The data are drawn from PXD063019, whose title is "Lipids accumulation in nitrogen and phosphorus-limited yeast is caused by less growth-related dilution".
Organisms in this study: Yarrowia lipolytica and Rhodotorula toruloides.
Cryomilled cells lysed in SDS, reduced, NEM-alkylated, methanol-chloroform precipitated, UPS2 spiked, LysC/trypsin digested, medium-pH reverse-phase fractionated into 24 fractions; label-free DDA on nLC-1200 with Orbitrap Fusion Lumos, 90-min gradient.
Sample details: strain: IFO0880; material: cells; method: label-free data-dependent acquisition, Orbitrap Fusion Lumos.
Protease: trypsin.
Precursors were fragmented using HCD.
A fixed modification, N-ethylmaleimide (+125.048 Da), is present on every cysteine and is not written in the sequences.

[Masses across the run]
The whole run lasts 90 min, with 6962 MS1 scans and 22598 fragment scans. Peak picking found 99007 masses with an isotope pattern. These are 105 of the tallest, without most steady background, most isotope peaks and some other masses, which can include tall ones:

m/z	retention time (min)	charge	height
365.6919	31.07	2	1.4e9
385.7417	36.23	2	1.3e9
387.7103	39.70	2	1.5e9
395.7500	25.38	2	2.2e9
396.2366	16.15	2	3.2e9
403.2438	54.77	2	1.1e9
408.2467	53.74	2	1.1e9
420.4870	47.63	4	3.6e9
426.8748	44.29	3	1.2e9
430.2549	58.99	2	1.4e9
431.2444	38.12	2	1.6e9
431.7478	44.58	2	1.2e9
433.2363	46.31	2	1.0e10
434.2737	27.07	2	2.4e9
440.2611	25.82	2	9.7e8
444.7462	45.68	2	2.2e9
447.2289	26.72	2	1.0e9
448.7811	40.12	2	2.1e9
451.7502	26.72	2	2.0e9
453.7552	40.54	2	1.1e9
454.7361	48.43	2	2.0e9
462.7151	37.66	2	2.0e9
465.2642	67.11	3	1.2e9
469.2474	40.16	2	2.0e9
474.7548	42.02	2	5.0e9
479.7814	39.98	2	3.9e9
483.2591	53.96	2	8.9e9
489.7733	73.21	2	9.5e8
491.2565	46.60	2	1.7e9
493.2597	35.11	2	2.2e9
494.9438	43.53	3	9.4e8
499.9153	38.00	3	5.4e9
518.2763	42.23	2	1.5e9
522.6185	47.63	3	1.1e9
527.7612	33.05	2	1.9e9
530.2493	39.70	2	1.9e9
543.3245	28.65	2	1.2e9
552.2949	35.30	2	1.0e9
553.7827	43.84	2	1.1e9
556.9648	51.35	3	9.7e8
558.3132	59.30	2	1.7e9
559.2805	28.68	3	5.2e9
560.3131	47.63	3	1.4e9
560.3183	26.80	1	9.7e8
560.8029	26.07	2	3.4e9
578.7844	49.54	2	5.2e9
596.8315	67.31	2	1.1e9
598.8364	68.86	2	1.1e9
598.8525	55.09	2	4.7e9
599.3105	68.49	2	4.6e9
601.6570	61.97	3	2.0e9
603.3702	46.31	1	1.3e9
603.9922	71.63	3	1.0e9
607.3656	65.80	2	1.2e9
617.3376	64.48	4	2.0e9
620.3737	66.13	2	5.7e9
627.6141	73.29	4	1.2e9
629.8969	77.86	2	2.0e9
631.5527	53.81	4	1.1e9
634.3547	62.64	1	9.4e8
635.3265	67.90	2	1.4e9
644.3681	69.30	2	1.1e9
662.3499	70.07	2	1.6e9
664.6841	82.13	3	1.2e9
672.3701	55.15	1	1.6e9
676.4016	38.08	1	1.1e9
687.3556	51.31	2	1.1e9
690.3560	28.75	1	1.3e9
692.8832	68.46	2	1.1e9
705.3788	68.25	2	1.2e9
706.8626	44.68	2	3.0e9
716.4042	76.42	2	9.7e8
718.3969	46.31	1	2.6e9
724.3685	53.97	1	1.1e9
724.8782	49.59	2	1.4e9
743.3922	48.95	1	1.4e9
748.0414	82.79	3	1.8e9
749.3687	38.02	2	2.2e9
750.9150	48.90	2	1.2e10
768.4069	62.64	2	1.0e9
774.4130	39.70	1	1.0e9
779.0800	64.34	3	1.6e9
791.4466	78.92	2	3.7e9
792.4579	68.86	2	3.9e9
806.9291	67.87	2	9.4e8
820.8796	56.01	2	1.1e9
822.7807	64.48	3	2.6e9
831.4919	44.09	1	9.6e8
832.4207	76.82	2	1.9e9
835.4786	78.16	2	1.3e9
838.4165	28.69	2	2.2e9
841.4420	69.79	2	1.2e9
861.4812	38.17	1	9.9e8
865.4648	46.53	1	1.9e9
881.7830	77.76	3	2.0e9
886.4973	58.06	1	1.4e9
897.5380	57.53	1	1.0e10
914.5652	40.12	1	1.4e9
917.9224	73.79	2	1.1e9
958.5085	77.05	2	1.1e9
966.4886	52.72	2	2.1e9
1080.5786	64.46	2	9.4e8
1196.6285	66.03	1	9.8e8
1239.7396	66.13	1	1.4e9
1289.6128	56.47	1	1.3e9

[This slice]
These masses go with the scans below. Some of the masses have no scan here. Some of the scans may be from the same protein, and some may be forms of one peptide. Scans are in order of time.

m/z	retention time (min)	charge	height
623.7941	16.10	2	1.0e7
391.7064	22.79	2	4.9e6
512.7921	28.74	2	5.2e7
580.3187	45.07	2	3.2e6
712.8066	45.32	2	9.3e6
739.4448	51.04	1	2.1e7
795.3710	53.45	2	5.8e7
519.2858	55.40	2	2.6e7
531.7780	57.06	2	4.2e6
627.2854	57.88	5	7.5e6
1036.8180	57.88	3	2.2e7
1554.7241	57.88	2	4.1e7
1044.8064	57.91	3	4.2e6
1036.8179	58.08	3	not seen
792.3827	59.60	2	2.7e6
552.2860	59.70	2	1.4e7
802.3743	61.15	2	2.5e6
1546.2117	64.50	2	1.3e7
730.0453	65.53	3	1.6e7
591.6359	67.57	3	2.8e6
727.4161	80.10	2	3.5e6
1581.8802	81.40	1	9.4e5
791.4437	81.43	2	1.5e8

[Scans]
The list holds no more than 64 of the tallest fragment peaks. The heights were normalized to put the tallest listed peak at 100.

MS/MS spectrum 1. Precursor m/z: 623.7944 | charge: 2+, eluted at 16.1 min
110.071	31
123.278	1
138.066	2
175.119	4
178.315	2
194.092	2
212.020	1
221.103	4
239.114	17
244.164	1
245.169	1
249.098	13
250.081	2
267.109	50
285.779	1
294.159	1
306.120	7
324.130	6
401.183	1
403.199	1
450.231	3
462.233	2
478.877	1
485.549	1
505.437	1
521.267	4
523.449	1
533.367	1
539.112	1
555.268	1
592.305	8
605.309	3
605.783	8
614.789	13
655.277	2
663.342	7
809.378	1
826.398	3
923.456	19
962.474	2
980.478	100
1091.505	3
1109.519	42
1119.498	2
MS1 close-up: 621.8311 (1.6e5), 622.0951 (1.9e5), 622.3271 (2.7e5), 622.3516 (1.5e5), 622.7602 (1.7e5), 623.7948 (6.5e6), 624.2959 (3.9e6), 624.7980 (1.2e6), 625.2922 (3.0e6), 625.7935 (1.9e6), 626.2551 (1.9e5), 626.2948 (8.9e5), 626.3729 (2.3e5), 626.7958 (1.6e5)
Annotated peaks: y1 at 175.12 | y4 at 450.23 | y5 at 521.27 | y6 at 592.31 | y7 at 663.34 | y8 at 826.40 | y9 at 923.46 | y9 2+ at 462.23 | y10 at 980.48 | y11 at 1109.52 | y11 2+ at 555.27 | b2 at 267.11 | b3 at 324.13 | b6 at 655.28 | y8-NH3 at 809.38 | y10-H2O at 962.47 | y11-H2O at 1091.51 | b2-H2O at 249.10 | b3-H2O at 306.12 | a2 at 239.11 | parent-H2O 2+ at 614.79 | internal PYAA at 403.20 | immonium H at 110.07
Rank 1: HEGPYAAASTSR, very strong, 99%
Source protein: Protein-S-isoprenylcysteine O-methyltransferase (FGENESH: predicted gene_2.309, A0A0K3C6K4)

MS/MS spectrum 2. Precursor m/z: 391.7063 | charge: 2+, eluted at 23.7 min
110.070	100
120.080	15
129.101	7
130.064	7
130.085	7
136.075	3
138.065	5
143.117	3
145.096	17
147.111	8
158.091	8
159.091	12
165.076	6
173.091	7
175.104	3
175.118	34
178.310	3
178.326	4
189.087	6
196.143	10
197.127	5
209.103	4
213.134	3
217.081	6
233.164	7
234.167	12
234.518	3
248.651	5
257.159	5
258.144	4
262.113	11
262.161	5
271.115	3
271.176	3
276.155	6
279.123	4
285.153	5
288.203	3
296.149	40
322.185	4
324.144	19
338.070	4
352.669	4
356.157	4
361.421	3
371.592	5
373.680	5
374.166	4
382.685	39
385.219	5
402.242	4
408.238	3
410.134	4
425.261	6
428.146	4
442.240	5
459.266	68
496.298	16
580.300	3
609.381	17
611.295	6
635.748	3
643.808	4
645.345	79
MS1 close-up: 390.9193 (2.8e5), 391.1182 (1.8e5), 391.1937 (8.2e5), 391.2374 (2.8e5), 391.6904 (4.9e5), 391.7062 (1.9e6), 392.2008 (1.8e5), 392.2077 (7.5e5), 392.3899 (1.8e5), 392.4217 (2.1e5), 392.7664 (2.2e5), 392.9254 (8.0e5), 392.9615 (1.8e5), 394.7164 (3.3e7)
Annotated peaks: y1 at 175.12 | y2 at 288.20 | y4 at 402.24 | y5 at 459.27 | y6 at 645.35 | b2 at 324.14 | y1-NH3 at 158.09 | y2-NH3 at 271.18 | y4-NH3 at 385.22 | y5-NH3 at 442.24 | a2 at 296.15 | internal GGGI at 285.15 | immonium H at 110.07 | immonium W at 159.09
Rank 1: HWGGGIR, very strong, 98%
Source protein: 60S ribosomal protein L8 (RHTO0S_09e06436g, A0A061B9L5)

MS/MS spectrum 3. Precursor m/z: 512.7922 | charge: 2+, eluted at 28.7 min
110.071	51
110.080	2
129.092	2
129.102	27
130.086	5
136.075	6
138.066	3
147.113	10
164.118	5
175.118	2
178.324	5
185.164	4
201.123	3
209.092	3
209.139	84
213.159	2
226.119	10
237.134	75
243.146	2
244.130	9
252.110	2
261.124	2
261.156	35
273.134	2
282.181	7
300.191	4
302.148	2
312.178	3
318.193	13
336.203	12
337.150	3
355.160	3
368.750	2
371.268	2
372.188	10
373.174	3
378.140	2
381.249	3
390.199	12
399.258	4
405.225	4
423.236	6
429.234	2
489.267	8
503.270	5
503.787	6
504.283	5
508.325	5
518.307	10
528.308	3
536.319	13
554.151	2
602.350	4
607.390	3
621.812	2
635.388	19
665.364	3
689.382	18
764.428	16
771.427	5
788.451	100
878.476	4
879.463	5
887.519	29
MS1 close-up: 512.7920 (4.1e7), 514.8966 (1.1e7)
Annotated peaks: y1 at 147.11 | y2 at 261.16 | y3 at 390.20 | y4 at 489.27 | y5 at 602.35 | y6 at 689.38 | y7 at 788.45 | y8 at 887.52 | b2 at 237.13 | b3 at 336.20 | b4 at 423.24 | b5 at 536.32 | b6 at 635.39 | b7 at 764.43 | b8 at 878.48 | y1-H2O at 129.10 | y1-NH3 at 130.09 | y2-H2O at 243.15 | y2-NH3 at 244.13 | y3-H2O at 372.19 | y3-NH3 at 373.17 | y7-NH3 at 771.43 | b4-H2O at 405.23 | b5-H2O at 518.31 | a2 at 209.14 | a5 at 508.33 | a6 at 607.39 | parent-H2O 2+ at 503.79 | parent-NH3 2+ at 504.28 | internal LV-CO at 185.16 | internal SL at 201.12 | internal LV at 213.16 | internal VSL-H2O at 282.18 | internal VSL at 300.19 | internal VVSL at 399.26 | internal SLVE at 429.23 | immonium H at 110.07
Rank 1: HVVSLVENK, very strong, 99%
Source protein: 60S ribosomal protein L8 (RHTO0S_09e06436g, A0A061B9L5)

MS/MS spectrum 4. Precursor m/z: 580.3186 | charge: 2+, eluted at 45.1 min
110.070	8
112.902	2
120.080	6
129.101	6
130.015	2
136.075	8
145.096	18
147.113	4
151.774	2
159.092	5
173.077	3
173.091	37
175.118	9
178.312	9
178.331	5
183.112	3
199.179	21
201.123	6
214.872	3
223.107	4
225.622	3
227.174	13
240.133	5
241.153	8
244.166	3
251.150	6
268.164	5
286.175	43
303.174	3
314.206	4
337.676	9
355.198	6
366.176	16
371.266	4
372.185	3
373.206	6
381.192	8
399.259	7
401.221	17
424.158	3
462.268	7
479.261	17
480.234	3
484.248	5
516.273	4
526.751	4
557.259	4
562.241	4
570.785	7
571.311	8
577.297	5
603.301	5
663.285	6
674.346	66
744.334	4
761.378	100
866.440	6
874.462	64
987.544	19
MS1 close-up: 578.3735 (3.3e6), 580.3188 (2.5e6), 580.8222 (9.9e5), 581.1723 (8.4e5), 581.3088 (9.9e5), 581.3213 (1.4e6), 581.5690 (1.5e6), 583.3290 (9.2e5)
Annotated peaks: y1 at 175.12 | y4 at 462.27 | y5 at 577.30 | y6 at 674.35 | y6 2+ at 337.68 | y7 at 761.38 | y7 2+ at 381.19 | y8 at 874.46 | y9 at 987.54 | b2 at 173.09 | b3 at 286.18 | b4 at 399.26 | y7-H2O 2+ at 372.19 | b3-H2O at 268.16 | a2 at 145.10 | a4 at 371.27 | parent-H2O 2+ at 571.31 | internal LS-H2O at 183.11 | internal LL-CO at 199.18 | internal LS at 201.12 | internal LL at 227.17 | internal LLS at 314.21
Rank 1: TALLSPDSTVR, very strong, 99%
Source protein: Receptor-activated Ca2+-permeable cation channel (AAT19DRAFT_16534, A0A2T0A3N5)

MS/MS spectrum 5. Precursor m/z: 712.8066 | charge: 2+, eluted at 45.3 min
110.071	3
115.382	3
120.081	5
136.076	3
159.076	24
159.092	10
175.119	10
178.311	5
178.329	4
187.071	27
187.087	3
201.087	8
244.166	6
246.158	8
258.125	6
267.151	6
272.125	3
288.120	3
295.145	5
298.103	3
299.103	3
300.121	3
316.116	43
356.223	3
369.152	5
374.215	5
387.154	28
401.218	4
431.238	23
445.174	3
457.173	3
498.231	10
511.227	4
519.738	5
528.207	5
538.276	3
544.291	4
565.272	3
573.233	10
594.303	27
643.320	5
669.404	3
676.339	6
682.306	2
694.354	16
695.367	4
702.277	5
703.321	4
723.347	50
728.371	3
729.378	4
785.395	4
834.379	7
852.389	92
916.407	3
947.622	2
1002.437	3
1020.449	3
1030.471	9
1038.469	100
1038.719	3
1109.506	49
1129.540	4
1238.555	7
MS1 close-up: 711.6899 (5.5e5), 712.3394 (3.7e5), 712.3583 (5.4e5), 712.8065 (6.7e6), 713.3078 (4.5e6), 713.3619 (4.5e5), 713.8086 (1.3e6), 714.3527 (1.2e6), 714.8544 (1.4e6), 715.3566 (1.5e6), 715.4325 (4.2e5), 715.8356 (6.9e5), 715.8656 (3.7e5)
Annotated peaks: y1 at 175.12 | y2 at 246.16 | y3 at 374.22 | y4 at 431.24 | y5 at 594.30 | y6 at 723.35 | y7 at 852.39 | y8 at 1038.47 | y8 2+ at 519.74 | y9 at 1109.51 | y10 at 1238.56 | b2 at 187.07 | b3 at 316.12 | b4 at 387.15 | b5 at 573.23 | b6 at 702.28 | y7-H2O at 834.38 | y8-NH3 2+ at 511.23 | b3-H2O at 298.10 | a2 at 159.08 | a3 at 288.12 | internal AE at 201.09 | internal AW at 258.13 | internal AEA at 272.13 | internal WEE at 445.17 | immonium Y at 136.08 | immonium W at 159.09
Rank 1: DAEAWEEYGQAR, very strong, 99%
Source protein: Protein-S-isoprenylcysteine O-methyltransferase (FGENESH: predicted gene_2.309, A0A0K3C6K4)

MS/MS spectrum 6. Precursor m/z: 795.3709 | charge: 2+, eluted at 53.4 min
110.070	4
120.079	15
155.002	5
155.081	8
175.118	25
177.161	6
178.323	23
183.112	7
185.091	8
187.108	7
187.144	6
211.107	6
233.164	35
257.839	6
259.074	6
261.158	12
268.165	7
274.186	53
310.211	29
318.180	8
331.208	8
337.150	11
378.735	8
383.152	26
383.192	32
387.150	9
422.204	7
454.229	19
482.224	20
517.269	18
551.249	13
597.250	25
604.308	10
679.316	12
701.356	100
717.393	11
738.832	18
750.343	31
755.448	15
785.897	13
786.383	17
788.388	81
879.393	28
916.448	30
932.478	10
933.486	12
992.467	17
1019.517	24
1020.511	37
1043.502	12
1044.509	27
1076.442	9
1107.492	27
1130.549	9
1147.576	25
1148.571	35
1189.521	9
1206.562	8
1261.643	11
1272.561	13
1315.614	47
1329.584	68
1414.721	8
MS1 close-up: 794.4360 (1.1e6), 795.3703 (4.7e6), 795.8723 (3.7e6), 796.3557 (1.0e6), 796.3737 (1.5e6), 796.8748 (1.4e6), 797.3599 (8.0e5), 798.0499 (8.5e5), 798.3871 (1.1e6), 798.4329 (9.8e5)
Annotated peaks: y1 at 175.12 | y2 at 274.19 | y3 at 331.21 | y6 at 604.31 | y7 at 701.36 | y8 at 788.39 | y9 at 916.45 | y10 at 1044.51 | y11 at 1272.56 | y12 at 1329.58 | y13 2+ at 738.83 | b2 at 261.16 | b3 at 318.18 | a2 at 233.16 | internal PG at 155.08 | internal SP at 185.09 | immonium F at 120.08
Rank 1: LFGCQQSPGSEGVR, very strong, 99%
Source protein: RHTO0S01e07294g1_1 (FGENESH: predicted gene_10.40, A0A061AF79)

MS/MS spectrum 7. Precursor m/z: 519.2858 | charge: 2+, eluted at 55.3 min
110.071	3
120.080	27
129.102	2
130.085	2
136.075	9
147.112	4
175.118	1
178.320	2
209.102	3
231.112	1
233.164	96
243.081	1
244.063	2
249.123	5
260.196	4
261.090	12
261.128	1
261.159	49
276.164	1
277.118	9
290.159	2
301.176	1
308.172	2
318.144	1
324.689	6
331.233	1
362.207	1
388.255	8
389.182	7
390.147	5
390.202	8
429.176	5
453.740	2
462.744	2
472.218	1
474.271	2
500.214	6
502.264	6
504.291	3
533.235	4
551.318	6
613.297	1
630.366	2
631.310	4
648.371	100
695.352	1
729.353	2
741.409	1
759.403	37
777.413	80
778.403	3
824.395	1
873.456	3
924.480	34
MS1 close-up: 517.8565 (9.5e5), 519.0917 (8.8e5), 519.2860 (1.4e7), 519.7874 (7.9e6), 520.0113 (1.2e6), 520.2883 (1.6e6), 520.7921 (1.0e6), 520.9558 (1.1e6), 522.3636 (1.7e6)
Annotated peaks: y1 at 147.11 | y2 at 260.20 | y3 at 331.23 | y4 at 388.26 | y5 at 551.32 | y5 2+ at 276.16 | y6 at 648.37 | y6 2+ at 324.69 | y7 at 777.41 | y8 at 924.48 | y8 2+ at 462.74 | b2 at 261.16 | b3 at 390.20 | y1-H2O at 129.10 | y1-NH3 at 130.09 | y7-H2O at 759.40 | y8-H2O 2+ at 453.74 | b8-H2O at 873.46 | a2 at 233.16 | a3 at 362.21 | internal FE-CO at 249.12 | internal FE at 277.12 | internal PYG at 318.14 | internal PYGA at 389.18 | internal PYGAI at 502.26 | immonium F at 120.08 | immonium Y at 136.08
Rank 1: LFEPYGAIK, very strong, 99%
Source protein: U4/U6 snRNA-associated-splicing factor PRP24 (AAT19DRAFT_11173, A0A2S9ZXG1)

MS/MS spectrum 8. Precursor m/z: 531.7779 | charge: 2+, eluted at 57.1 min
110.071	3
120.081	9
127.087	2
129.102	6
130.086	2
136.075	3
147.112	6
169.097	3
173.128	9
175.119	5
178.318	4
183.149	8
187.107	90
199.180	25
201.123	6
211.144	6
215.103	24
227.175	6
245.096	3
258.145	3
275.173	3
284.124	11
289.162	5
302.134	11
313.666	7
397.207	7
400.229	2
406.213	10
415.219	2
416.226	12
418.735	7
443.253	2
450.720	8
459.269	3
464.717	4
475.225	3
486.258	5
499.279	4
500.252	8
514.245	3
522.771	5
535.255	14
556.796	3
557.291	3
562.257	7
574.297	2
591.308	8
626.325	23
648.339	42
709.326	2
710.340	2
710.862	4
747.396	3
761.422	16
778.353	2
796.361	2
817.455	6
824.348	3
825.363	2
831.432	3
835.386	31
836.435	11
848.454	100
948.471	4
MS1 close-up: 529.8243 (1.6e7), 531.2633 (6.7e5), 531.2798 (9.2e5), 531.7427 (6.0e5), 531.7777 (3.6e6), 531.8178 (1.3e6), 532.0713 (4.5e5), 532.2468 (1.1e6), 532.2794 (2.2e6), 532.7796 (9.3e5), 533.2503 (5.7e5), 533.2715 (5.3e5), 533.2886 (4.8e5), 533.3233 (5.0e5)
Annotated peaks: y1 at 147.11 | y2 at 275.17 | y3 at 406.21 | y4 at 535.26 | y5 at 648.34 | y6 at 761.42 | y7 at 848.45 | b2 at 215.10 | b3 at 302.13 | b4 at 415.22 | y1-H2O at 129.10 | y1-NH3 at 130.09 | y2-NH3 at 258.15 | y7-NH3 at 831.43 | b3-H2O at 284.12 | b4-H2O at 397.21 | a2 at 187.11 | parent-H2O 2+ at 522.77 | internal SI-CO at 173.13 | internal IL-CO at 199.18 | internal SI at 201.12 | internal IL at 227.18 | internal SILE at 443.25
Rank 1: DVSILEMQK, very strong, 99%
Source protein: Iron-sulfur cluster biogenesis chaperone, mitochondrial (RHTO0S_10e00210g, A0A061B5K6)

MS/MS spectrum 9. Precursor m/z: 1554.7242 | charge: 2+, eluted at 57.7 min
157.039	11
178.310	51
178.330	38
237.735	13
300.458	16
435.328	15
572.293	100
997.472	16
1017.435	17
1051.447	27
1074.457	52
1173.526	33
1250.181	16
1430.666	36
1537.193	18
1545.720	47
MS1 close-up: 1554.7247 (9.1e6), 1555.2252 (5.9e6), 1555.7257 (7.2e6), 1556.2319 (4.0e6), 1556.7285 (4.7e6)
Annotated peaks: y4 at 572.29 | y8 at 1017.44 | y9 at 1074.46 | y10 at 1173.53 | y13 at 1430.67 | b12-NH3 at 1051.45 | parent-H2O 2+ at 1545.72
Rank 1: QQGGGAQQGGQAGAGGPSLAGTVVGNESDPNWR, weak, 60%
Source protein: BY PROTMAP: gi|647401354|emb|CDR47528.1| RHTO0S14e04896g1_1 [Rhodosporidium toruloides] (FGENESH: predicted gene_2.699, A0A0K3C7H8), if the peptide is right

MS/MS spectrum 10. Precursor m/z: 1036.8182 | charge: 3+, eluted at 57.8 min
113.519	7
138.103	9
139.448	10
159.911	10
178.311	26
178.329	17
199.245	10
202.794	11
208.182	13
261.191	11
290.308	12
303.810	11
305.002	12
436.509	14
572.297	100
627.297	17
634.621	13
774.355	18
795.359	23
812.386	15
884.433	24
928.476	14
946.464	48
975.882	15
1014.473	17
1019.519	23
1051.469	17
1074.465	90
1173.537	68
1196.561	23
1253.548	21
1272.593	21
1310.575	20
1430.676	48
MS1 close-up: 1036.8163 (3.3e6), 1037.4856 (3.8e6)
Annotated peaks: y4 at 572.30 | y6 at 774.36 | y9 at 1074.47 | y10 at 1173.54 | y11 at 1272.59 | y13 at 1430.68 | b14 at 1196.56 | b15 at 1253.55 | b16 at 1310.58 | b12-NH3 at 1051.47
Rank 1: QQGGGAQQGGQAGAGGPSLAGTVVGNESDPNWR, strong, 90%
Source protein: BY PROTMAP: gi|647401354|emb|CDR47528.1| RHTO0S14e04896g1_1 [Rhodosporidium toruloides] (FGENESH: predicted gene_2.699, A0A0K3C7H8)

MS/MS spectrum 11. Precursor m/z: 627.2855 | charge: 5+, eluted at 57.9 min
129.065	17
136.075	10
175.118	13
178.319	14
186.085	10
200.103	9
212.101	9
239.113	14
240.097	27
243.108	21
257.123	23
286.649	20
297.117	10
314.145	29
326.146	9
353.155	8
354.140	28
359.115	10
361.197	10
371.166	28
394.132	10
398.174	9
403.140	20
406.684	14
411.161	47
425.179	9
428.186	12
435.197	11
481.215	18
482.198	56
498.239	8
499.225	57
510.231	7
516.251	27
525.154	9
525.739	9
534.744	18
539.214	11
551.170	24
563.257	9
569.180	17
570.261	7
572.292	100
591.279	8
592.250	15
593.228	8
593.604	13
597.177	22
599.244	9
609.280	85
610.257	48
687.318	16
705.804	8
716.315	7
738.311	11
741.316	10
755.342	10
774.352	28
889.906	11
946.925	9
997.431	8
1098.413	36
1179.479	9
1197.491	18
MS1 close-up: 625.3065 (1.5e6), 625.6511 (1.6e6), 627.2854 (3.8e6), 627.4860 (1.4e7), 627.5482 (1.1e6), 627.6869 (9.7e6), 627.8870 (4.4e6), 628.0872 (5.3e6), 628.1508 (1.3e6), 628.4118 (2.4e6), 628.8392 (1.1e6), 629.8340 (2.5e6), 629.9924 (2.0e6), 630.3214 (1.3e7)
Annotated peaks: y1 at 175.12 | y2 at 361.20 | y4 at 572.29 | y4 2+ at 286.65 | y5 at 687.32 | y6 at 774.35 | y9 at 1098.41 | y10 at 1197.49 | y10 2+ at 599.24 | b2 at 257.12 | b3 at 314.15 | b4 at 371.17 | b5 at 428.19 | b6 at 499.23 | b8 at 755.34 | b11 at 997.43 | y10-H2O at 1179.48 | b2-H2O at 239.11 | b2-NH3 at 240.10 | b3-NH3 at 297.12 | b4-H2O at 353.16 | b4-NH3 at 354.14 | b5-NH3 at 411.16 | b6-H2O at 481.22 | b6-NH3 at 482.20 | b7-NH3 at 610.26 | b8-NH3 at 738.31 | internal GA at 129.07 | internal QG at 186.09 | internal AQ at 200.10 | internal PN at 212.10 | internal QGG at 243.11
Rank 1: QQGGGAQQGGQAGAGGPSLAGTVVGNESDPNWR with an aluminium ion in place of three protons (+23.958 Da) (unlocalised), weak, 40%
Source protein: BY PROTMAP: gi|647401354|emb|CDR47528.1| RHTO0S14e04896g1_1 [Rhodosporidium toruloides] (FGENESH: predicted gene_2.699, A0A0K3C7H8), if the peptide is right

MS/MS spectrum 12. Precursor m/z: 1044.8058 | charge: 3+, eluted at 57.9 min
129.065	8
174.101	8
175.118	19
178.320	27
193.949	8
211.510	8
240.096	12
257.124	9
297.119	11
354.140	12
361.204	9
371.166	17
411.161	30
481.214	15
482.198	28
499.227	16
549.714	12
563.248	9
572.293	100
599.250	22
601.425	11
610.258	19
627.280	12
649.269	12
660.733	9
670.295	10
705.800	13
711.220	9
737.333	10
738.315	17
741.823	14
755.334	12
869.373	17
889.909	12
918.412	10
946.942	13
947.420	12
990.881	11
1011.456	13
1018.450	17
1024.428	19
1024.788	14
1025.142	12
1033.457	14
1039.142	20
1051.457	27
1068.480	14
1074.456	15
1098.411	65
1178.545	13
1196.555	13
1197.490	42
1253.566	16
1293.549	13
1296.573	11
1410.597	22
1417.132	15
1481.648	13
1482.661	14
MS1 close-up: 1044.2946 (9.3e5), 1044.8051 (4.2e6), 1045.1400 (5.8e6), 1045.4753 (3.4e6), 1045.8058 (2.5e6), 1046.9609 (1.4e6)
Annotated peaks: y1 at 175.12 | y2 at 361.20 | y4 at 572.29 | y9 at 1098.41 | y9 2+ at 549.71 | y10 at 1197.49 | y10 2+ at 599.25 | y11 at 1296.57 | b2 at 257.12 | b4 at 371.17 | b6 at 499.23 | b7 at 627.28 | b8 at 755.33 | b10 at 869.37 | b12 at 1068.48 | b14 at 1196.56 | b15 at 1253.57 | y5-NH3 at 670.30 | b2-NH3 at 240.10 | b3-NH3 at 297.12 | b4-NH3 at 354.14 | b5-NH3 at 411.16 | b6-H2O at 481.21 | b6-NH3 at 482.20 | b7-NH3 at 610.26 | b8-H2O at 737.33 | b8-NH3 at 738.32 | b12-NH3 at 1051.46 | b14-H2O at 1178.55 | b16-NH3 at 1293.55 | parent-NH3 3+ at 1039.14 | internal GA at 129.07
Rank 1: QQGGGAQQGGQAGAGGPSLAGTVVGNESDPNWR, carrying an aluminium ion in place of three protons (+23.958 Da) at an undetermined site, weak, 40%
Source protein: BY PROTMAP: gi|647401354|emb|CDR47528.1| RHTO0S14e04896g1_1 [Rhodosporidium toruloides] (FGENESH: predicted gene_2.699, A0A0K3C7H8), if the peptide is right

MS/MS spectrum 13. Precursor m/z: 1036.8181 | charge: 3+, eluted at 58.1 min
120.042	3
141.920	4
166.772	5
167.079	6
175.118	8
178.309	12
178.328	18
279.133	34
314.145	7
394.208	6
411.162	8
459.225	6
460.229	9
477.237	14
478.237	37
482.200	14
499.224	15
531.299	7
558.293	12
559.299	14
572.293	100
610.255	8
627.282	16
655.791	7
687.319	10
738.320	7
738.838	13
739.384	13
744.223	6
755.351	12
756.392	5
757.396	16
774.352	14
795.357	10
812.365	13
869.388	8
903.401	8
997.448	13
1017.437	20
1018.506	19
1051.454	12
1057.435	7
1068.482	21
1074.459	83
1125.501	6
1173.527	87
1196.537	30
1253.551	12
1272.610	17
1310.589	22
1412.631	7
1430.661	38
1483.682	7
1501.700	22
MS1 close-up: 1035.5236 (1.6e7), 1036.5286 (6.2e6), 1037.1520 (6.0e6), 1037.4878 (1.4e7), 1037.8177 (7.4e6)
The same precursor as scan 10 and at about the same time. Recurring here: scan 10's b15, b16, y4, y6, y9, y10, y11 and y13.
Annotated peaks: y1 at 175.12 | y4 at 572.29 | y5 at 687.32 | y6 at 774.35 | y7 at 903.40 | y8 at 1017.44 | y9 at 1074.46 | y10 at 1173.53 | y11 at 1272.61 | y13 at 1430.66 | y14 at 1501.70 | b3 at 314.15 | b6 at 499.22 | b7 at 627.28 | b8 at 755.35 | b9 at 812.37 | b10 at 869.39 | b11 at 997.45 | b12 at 1068.48 | b13 at 1125.50 | b14 at 1196.54 | b15 at 1253.55 | b16 at 1310.59 | y9-NH3 at 1057.44 | y14-H2O at 1483.68 | b5-NH3 at 411.16 | b6-NH3 at 482.20 | b7-NH3 at 610.26 | b8-NH3 at 738.32 | b12-NH3 at 1051.45
Rank 1: QQGGGAQQGGQAGAGGPSLAGTVVGNESDPNWR, very strong, 99%
Source protein: BY PROTMAP: gi|647401354|emb|CDR47528.1| RHTO0S14e04896g1_1 [Rhodosporidium toruloides] (FGENESH: predicted gene_2.699, A0A0K3C7H8)

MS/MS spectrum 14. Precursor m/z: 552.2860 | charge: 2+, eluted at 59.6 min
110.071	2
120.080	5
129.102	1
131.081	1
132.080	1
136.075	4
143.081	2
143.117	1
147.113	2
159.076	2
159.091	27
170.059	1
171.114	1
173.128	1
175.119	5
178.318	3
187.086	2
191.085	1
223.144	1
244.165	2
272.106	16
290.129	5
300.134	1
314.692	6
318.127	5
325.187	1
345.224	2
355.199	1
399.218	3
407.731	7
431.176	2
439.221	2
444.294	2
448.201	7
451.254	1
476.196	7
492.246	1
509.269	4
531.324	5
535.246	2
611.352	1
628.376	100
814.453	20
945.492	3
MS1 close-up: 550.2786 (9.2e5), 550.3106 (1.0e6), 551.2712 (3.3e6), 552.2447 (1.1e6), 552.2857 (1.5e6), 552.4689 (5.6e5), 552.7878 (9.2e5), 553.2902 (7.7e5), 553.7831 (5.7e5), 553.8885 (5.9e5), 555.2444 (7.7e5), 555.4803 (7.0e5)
Annotated peaks: y1 at 175.12 | y3 at 345.22 | y4 at 444.29 | y5 at 531.32 | y6 at 628.38 | y6 2+ at 314.69 | y7 at 814.45 | y7 2+ at 407.73 | y8 at 945.49 | b2 at 159.08 | b4 at 476.20 | y6-NH3 at 611.35 | y7-NH3 2+ at 399.22 | b3-H2O at 272.11 | a2 at 131.08 | a4 at 448.20 | internal VA-CO at 143.12 | internal VA at 171.11 | internal MW-CO at 290.13 | internal MW at 318.13 | internal PSVA at 355.20 | immonium W at 159.09
Rank 1: ASMWPSVAVR, very strong, 99%
Source protein: SWR1-complex protein 4 (FGENESH: predicted gene_9.314, A0A0K3CK87)

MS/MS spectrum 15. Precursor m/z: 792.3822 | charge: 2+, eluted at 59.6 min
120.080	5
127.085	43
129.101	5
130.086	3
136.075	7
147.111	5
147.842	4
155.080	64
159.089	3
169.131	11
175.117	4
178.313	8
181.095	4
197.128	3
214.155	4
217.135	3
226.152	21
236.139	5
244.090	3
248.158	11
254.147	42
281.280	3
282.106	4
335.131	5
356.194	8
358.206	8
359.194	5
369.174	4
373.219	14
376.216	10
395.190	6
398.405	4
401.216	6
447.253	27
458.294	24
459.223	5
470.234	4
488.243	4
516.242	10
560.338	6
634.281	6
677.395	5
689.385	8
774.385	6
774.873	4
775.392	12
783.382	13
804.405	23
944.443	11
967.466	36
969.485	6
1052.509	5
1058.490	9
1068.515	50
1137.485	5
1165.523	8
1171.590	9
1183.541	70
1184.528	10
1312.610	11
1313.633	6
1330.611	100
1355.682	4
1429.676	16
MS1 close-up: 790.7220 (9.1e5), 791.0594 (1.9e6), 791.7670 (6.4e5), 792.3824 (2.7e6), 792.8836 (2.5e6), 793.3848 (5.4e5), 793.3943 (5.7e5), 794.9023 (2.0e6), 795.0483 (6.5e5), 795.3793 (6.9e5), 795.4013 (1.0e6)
Annotated peaks: y1 at 147.11 | y2 at 248.16 | y3 at 376.22 | y4 at 447.25 | y5 at 560.34 | y6 at 689.39 | y7 at 804.41 | y8 at 967.47 | y9 at 1068.52 | y10 at 1183.54 | y11 at 1330.61 | y12 at 1429.68 | b2 at 155.08 | b3 at 254.15 | b4 at 401.22 | b5 at 516.24 | y1-H2O at 129.10 | y1-NH3 at 130.09 | y3-H2O at 358.21 | y3-NH3 at 359.19 | y10-H2O at 1165.52 | b3-H2O at 236.14 | a2 at 127.09 | a3 at 226.15 | a4 at 373.22 | a5 at 488.24 | internal PV-CO at 169.13 | internal PV at 197.13 | internal PVFD at 459.22 | immonium F at 120.08 | immonium Y at 136.08
Rank 1: GPVFDTYDEIAQTK, very strong, 99%
Source protein: Phospholipid/glycerol acyltransferase domain-containing protein (AAT19DRAFT_11128, A0A2S9ZX95)

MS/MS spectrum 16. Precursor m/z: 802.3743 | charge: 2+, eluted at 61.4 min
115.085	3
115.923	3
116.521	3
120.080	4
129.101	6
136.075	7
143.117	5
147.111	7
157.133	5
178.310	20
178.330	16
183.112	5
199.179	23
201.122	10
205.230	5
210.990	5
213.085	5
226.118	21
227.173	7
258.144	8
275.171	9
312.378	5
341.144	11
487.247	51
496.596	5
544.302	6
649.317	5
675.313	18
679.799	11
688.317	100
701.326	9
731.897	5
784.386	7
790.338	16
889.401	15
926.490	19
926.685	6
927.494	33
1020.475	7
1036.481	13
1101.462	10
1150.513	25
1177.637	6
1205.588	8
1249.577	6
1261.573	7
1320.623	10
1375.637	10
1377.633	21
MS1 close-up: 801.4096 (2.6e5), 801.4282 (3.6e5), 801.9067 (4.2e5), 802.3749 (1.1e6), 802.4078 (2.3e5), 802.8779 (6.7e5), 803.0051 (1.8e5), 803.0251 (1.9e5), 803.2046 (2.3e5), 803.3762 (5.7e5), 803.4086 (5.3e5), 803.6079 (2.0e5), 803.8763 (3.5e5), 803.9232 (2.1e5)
Annotated peaks: y1 at 147.11 | y2 at 275.17 | y4 at 487.25 | y6 at 675.31 | y7 at 790.34 | y8 at 889.40 | y9 at 1036.48 | y10 at 1150.51 | y12 at 1375.64 | y12 2+ at 688.32 | y1-H2O at 129.10 | y2-NH3 at 258.14 | y11-NH3 at 1261.57 | y12-NH3 2+ at 679.80 | a2 at 201.12 | internal PD at 213.09 | internal PQ at 226.12 | internal PDQ at 341.14 | internal PQNFVD at 701.33 | immonium F at 120.08
Rank 1: DLPQNFVDGMPDQK, very strong, 99%
Source protein: SWR1-complex protein 4 (FGENESH: predicted gene_9.314, A0A0K3CK87)

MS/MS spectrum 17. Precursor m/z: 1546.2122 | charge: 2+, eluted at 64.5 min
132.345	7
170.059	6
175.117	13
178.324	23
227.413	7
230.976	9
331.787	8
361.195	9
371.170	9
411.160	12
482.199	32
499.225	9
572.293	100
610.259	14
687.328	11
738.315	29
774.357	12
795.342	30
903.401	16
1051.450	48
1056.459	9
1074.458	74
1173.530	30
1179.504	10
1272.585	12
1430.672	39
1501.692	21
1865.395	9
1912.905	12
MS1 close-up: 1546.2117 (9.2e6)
Relative to scan 13, the neutral mass is about 17.02 Da lighter. Shared peaks include scan 13's y5, y6, y7, y9, y10, y11, y13 and y14. Shifted by that mass: that scan's b6 to 482.20, b7 to 610.26, b8 to 738.32, b9 to 795.34, b12 to 1051.45.
Annotated peaks: y1 at 175.12 | y2 at 361.20 | y4 at 572.29 | y5 at 687.33 | y6 at 774.36 | y7 at 903.40 | y9 at 1074.46 | y10 at 1173.53 | y11 at 1272.59 | y13 at 1430.67 | y14 at 1501.69 | y19 at 1912.91 | b5 at 411.16 | b6 at 482.20 | b7 at 610.26 | b8 at 738.32 | b9 at 795.34 | b12 at 1051.45 | b14 at 1179.50 | y9-H2O at 1056.46
Rank 1: [-17.0265]-QQGGGAQQGGQAGAGGPSLAGTVVGNESDPNWR, very strong, 99%
Source protein: BY PROTMAP: gi|647401354|emb|CDR47528.1| RHTO0S14e04896g1_1 [Rhodosporidium toruloides] (FGENESH: predicted gene_2.699, A0A0K3C7H8)

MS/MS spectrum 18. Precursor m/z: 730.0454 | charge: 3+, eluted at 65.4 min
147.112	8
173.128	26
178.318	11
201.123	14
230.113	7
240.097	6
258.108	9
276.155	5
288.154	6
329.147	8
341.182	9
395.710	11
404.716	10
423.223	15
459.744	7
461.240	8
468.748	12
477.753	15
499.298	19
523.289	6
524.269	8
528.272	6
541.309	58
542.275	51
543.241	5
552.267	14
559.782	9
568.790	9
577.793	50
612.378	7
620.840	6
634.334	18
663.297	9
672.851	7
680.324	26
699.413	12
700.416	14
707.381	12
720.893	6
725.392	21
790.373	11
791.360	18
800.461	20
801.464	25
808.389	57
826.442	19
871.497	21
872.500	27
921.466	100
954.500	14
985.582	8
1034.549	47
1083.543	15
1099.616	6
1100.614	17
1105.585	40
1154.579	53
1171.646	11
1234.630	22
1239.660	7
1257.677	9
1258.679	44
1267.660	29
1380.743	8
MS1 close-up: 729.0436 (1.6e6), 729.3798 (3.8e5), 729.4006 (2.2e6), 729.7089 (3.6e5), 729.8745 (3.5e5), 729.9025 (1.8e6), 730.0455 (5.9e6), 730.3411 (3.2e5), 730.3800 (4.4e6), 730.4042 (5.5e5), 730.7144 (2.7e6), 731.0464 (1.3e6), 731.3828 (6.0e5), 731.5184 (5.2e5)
Annotated peaks: y1 at 147.11 | y2 at 276.16 | y3 at 423.22 | y4 at 552.27 | y5 at 680.32 | y6 at 808.39 | y7 at 921.47 | y7 2+ at 461.24 | y8 at 1034.55 | y9 at 1105.59 | y10 at 1234.63 | b5 at 541.31 | b7 at 725.39 | b8 at 826.44 | b9 at 954.50 | b9 2+ at 477.75 | b10 at 1083.54 | b10 2+ at 542.28 | b11 at 1154.58 | b11 2+ at 577.79 | b12 at 1267.66 | b12 2+ at 634.33 | b13 at 1380.74 | y5-NH3 at 663.30 | y6-H2O at 790.37 | y6-NH3 at 791.36 | b7-H2O at 707.38 | b8-H2O 2+ at 404.72 | b9-H2O 2+ at 468.75 | b11-H2O 2+ at 568.79 | a12 at 1239.66 | internal TQ at 230.11 | internal QE-H2O at 240.10 | internal QE at 258.11 | internal QEA at 329.15 | internal PSTQE at 543.24
Rank 1: VRGLDPSTQEAIIQQEFEK, very strong, 99%
Source protein: U4/U6 snRNA-associated-splicing factor PRP24 (AAT19DRAFT_11173, A0A2S9ZXG1)

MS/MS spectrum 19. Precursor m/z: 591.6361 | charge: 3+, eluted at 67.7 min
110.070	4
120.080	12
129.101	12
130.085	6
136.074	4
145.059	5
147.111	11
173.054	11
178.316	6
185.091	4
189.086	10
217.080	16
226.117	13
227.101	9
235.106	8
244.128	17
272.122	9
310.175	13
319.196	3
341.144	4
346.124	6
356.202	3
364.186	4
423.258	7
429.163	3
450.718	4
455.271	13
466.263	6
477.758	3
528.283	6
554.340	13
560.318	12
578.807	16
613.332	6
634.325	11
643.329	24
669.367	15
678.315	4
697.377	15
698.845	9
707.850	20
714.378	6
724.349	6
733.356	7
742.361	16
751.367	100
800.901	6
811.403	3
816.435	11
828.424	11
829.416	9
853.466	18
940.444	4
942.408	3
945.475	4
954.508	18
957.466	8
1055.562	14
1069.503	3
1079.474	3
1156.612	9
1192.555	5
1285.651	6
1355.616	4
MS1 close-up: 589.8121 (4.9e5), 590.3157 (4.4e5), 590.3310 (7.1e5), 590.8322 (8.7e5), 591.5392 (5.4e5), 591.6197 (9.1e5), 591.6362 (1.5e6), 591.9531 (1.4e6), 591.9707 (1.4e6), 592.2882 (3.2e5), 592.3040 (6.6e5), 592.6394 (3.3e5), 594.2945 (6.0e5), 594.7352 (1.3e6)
Annotated peaks: y1 at 147.11 | y3 at 319.20 | y4 at 466.26 | y5 at 613.33 | y6 at 714.38 | y7 at 828.42 | y8 at 957.47 | b3 at 356.20 | b4 at 455.27 | b5 at 554.34 | b6 at 669.37 | b7 at 816.44 | b8 at 945.48 | y1-H2O at 129.10 | y1-NH3 at 130.09 | y7-NH3 at 811.40 | y8-NH3 at 940.44 | immonium F at 120.08
Rank 1: RQAVVN[+0.9840]FENTFFATK, very strong, 99%
Source protein: Iron-sulfur cluster biogenesis chaperone, mitochondrial (RHTO0S_10e00210g, A0A061B5K6)

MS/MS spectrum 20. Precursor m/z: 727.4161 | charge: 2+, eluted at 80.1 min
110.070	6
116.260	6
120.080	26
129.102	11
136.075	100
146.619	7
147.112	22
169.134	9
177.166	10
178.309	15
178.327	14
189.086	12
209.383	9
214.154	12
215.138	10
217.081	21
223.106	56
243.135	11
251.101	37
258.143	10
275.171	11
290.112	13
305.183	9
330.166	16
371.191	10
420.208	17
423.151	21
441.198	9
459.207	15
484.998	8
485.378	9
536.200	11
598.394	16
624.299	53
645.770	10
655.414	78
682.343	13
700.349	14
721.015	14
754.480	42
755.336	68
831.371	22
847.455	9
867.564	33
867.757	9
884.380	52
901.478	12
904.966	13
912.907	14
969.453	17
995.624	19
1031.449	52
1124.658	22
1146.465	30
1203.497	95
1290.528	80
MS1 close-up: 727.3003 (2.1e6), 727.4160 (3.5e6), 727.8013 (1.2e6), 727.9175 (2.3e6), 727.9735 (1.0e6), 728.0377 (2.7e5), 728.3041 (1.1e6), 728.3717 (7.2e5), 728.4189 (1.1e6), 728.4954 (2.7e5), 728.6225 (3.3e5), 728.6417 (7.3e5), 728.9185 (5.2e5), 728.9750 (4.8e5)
Annotated peaks: y1 at 147.11 | y2 at 275.17 | y5 at 598.39 | y6 at 655.41 | y7 at 754.48 | y8 at 867.56 | y9 at 995.62 | y10 at 1124.66 | b2 at 217.08 | b3 at 330.17 | b4 at 459.21 | b6 at 700.35 | y1-H2O at 129.10 | y2-NH3 at 258.14 | b4-H2O at 441.20 | b6-H2O at 682.34 | a2 at 189.09 | internal LEQ at 371.19
Rank 1: SQ[+0.9840]LEQLVGPLIQK, very strong, 99%
Source protein: Iron-sulfur cluster biogenesis chaperone, mitochondrial (RHTO0S_10e00210g, A0A061B5K6)

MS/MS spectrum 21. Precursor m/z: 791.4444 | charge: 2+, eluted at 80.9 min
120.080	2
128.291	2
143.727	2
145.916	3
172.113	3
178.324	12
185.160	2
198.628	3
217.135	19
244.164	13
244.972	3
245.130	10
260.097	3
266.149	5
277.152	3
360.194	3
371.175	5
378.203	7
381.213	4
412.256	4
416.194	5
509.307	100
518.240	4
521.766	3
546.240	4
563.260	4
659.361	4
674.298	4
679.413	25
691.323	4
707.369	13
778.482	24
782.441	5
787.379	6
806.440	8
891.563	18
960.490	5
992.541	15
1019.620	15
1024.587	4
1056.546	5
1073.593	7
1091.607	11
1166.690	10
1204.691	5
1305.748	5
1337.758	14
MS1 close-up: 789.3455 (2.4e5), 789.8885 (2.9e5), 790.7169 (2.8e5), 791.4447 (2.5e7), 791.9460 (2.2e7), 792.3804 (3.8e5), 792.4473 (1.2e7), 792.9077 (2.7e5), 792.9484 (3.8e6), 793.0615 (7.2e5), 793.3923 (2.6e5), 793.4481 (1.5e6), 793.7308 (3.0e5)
Annotated peaks: y2 at 244.16 | y4 at 412.26 | y5 at 509.31 | y7 at 679.41 | y8 at 778.48 | y9 at 891.56 | y10 at 1019.62 | y11 at 1166.69 | y13 at 1337.76 | b2 at 245.13 | b4 at 416.19 | b5 at 563.26 | b6 at 691.32 | b9 at 960.49 | b10 at 1073.59 | b5-NH3 at 546.24 | b6-NH3 at 674.30 | b7-NH3 at 787.38 | b10-NH3 at 1056.55 | a2 at 217.14 | parent-H2O 2+ at 782.44 | internal PPA at 266.15 | immonium F at 120.08
Rank 1: MLGNFQLVGIPPAPK, very strong, 99%
Source protein: Iron-sulfur cluster biogenesis chaperone, mitochondrial (RHTO0S_10e00210g, A0A061B5K6)

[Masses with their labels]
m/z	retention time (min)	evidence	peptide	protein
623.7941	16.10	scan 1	HEGPYAAASTSR	Protein-S-isoprenylcysteine O-methyltransferase (A0A0K3C6K4)
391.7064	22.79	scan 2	HWGGGIR	60S ribosomal protein L8 (A0A061B9L5)
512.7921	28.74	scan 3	HVVSLVENK	60S ribosomal protein L8 (A0A061B9L5)
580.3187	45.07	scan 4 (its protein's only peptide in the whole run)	TALLSPDSTVR	Receptor-activated Ca2+-permeable cation channel (A0A2T0A3N5) (rests on one peptide)
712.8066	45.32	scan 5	DAEAWEEYGQAR	Protein-S-isoprenylcysteine O-methyltransferase (A0A0K3C6K4)
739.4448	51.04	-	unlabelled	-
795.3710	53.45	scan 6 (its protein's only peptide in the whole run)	LFGCQQSPGSEGVR	RHTO0S01e07294g1_1 (A0A061AF79) (rests on one peptide)
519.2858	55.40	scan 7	LFEPYGAIK	U4/U6 snRNA-associated-splicing factor PRP24 (A0A2S9ZXG1)
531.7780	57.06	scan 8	DVSILEMQK	Iron-sulfur cluster biogenesis chaperone, mitochondrial (A0A061B5K6)
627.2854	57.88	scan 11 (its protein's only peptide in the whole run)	QQGGGAQQGGQAGAGGPSLAGTVVGNESDPNWR with an aluminium ion in place of three protons (+23.958 Da); the site is not settled (only a guess)	BY PROTMAP: gi|647401354|emb|CDR47528.1| RHTO0S14e04896g1_1 [Rhodosporidium toruloides] (A0A0K3C7H8), if the peptide is right (rests on one peptide)
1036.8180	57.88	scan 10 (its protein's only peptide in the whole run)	QQGGGAQQGGQAGAGGPSLAGTVVGNESDPNWR	BY PROTMAP: gi|647401354|emb|CDR47528.1| RHTO0S14e04896g1_1 [Rhodosporidium toruloides] (A0A0K3C7H8) (rests on one peptide)
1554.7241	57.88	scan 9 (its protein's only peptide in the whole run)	QQGGGAQQGGQAGAGGPSLAGTVVGNESDPNWR (uncertain)	BY PROTMAP: gi|647401354|emb|CDR47528.1| RHTO0S14e04896g1_1 [Rhodosporidium toruloides] (A0A0K3C7H8), if the peptide is right (rests on one peptide)
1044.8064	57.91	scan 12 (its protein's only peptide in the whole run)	QQGGGAQQGGQAGAGGPSLAGTVVGNESDPNWR plus an aluminium ion in place of three protons (+23.958 Da), site not determined (only a guess)	BY PROTMAP: gi|647401354|emb|CDR47528.1| RHTO0S14e04896g1_1 [Rhodosporidium toruloides] (A0A0K3C7H8), if the peptide is right (rests on one peptide)
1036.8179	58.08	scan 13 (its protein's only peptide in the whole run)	QQGGGAQQGGQAGAGGPSLAGTVVGNESDPNWR	BY PROTMAP: gi|647401354|emb|CDR47528.1| RHTO0S14e04896g1_1 [Rhodosporidium toruloides] (A0A0K3C7H8) (rests on one peptide)
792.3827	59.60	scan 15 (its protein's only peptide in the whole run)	GPVFDTYDEIAQTK	Phospholipid/glycerol acyltransferase domain-containing protein (A0A2S9ZX95) (rests on one peptide)
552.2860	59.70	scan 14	ASMWPSVAVR	SWR1-complex protein 4 (A0A0K3CK87)
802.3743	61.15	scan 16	DLPQNFVDGMPDQK	SWR1-complex protein 4 (A0A0K3CK87)
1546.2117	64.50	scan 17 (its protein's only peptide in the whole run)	[-17.0265]-QQGGGAQQGGQAGAGGPSLAGTVVGNESDPNWR	BY PROTMAP: gi|647401354|emb|CDR47528.1| RHTO0S14e04896g1_1 [Rhodosporidium toruloides] (A0A0K3C7H8) (rests on one peptide)
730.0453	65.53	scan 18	VRGLDPSTQEAIIQQEFEK	U4/U6 snRNA-associated-splicing factor PRP24 (A0A2S9ZXG1)
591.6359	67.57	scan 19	RQAVVN[+0.9840]FENTFFATK	Iron-sulfur cluster biogenesis chaperone, mitochondrial (A0A061B5K6)
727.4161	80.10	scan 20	SQ[+0.9840]LEQLVGPLIQK	Iron-sulfur cluster biogenesis chaperone, mitochondrial (A0A061B5K6)
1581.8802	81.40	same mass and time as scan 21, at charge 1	MLGNFQLVGIPPAPK	Iron-sulfur cluster biogenesis chaperone, mitochondrial (A0A061B5K6)
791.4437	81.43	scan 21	MLGNFQLVGIPPAPK	Iron-sulfur cluster biogenesis chaperone, mitochondrial (A0A061B5K6)

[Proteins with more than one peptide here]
- Scans 1 and 5: 2 peptides of Protein-S-isoprenylcysteine O-methyltransferase (FGENESH: predicted gene_2.309, A0A0K3C6K4). These scans cover residues 397-408 and 492-503 of its 1433 residues.
- Scans 2 and 3: 2 peptides of 60S ribosomal protein L8 (RHTO0S_09e06436g, A0A061B9L5). These scans cover residues 136-144 and 230-236 of its 262 residues.
- Scans 7 and 18: 2 peptides of U4/U6 snRNA-associated-splicing factor PRP24 (AAT19DRAFT_11173, A0A2S9ZXG1). These scans cover residues 806-814 and 886-904 of its 1049 residues.
- Scans 8, 19, 20 and 21: 4 peptides of Iron-sulfur cluster biogenesis chaperone, mitochondrial (RHTO0S_10e00210g, A0A061B5K6). These scans cover residues 87-101, 231-239, 329-341 and 479-493 of its 660 residues.
- Scans 14 and 16: 2 peptides of SWR1-complex protein 4 (FGENESH: predicted gene_9.314, A0A0K3CK87). These scans cover residues 114-127 and 370-379 of its 493 residues.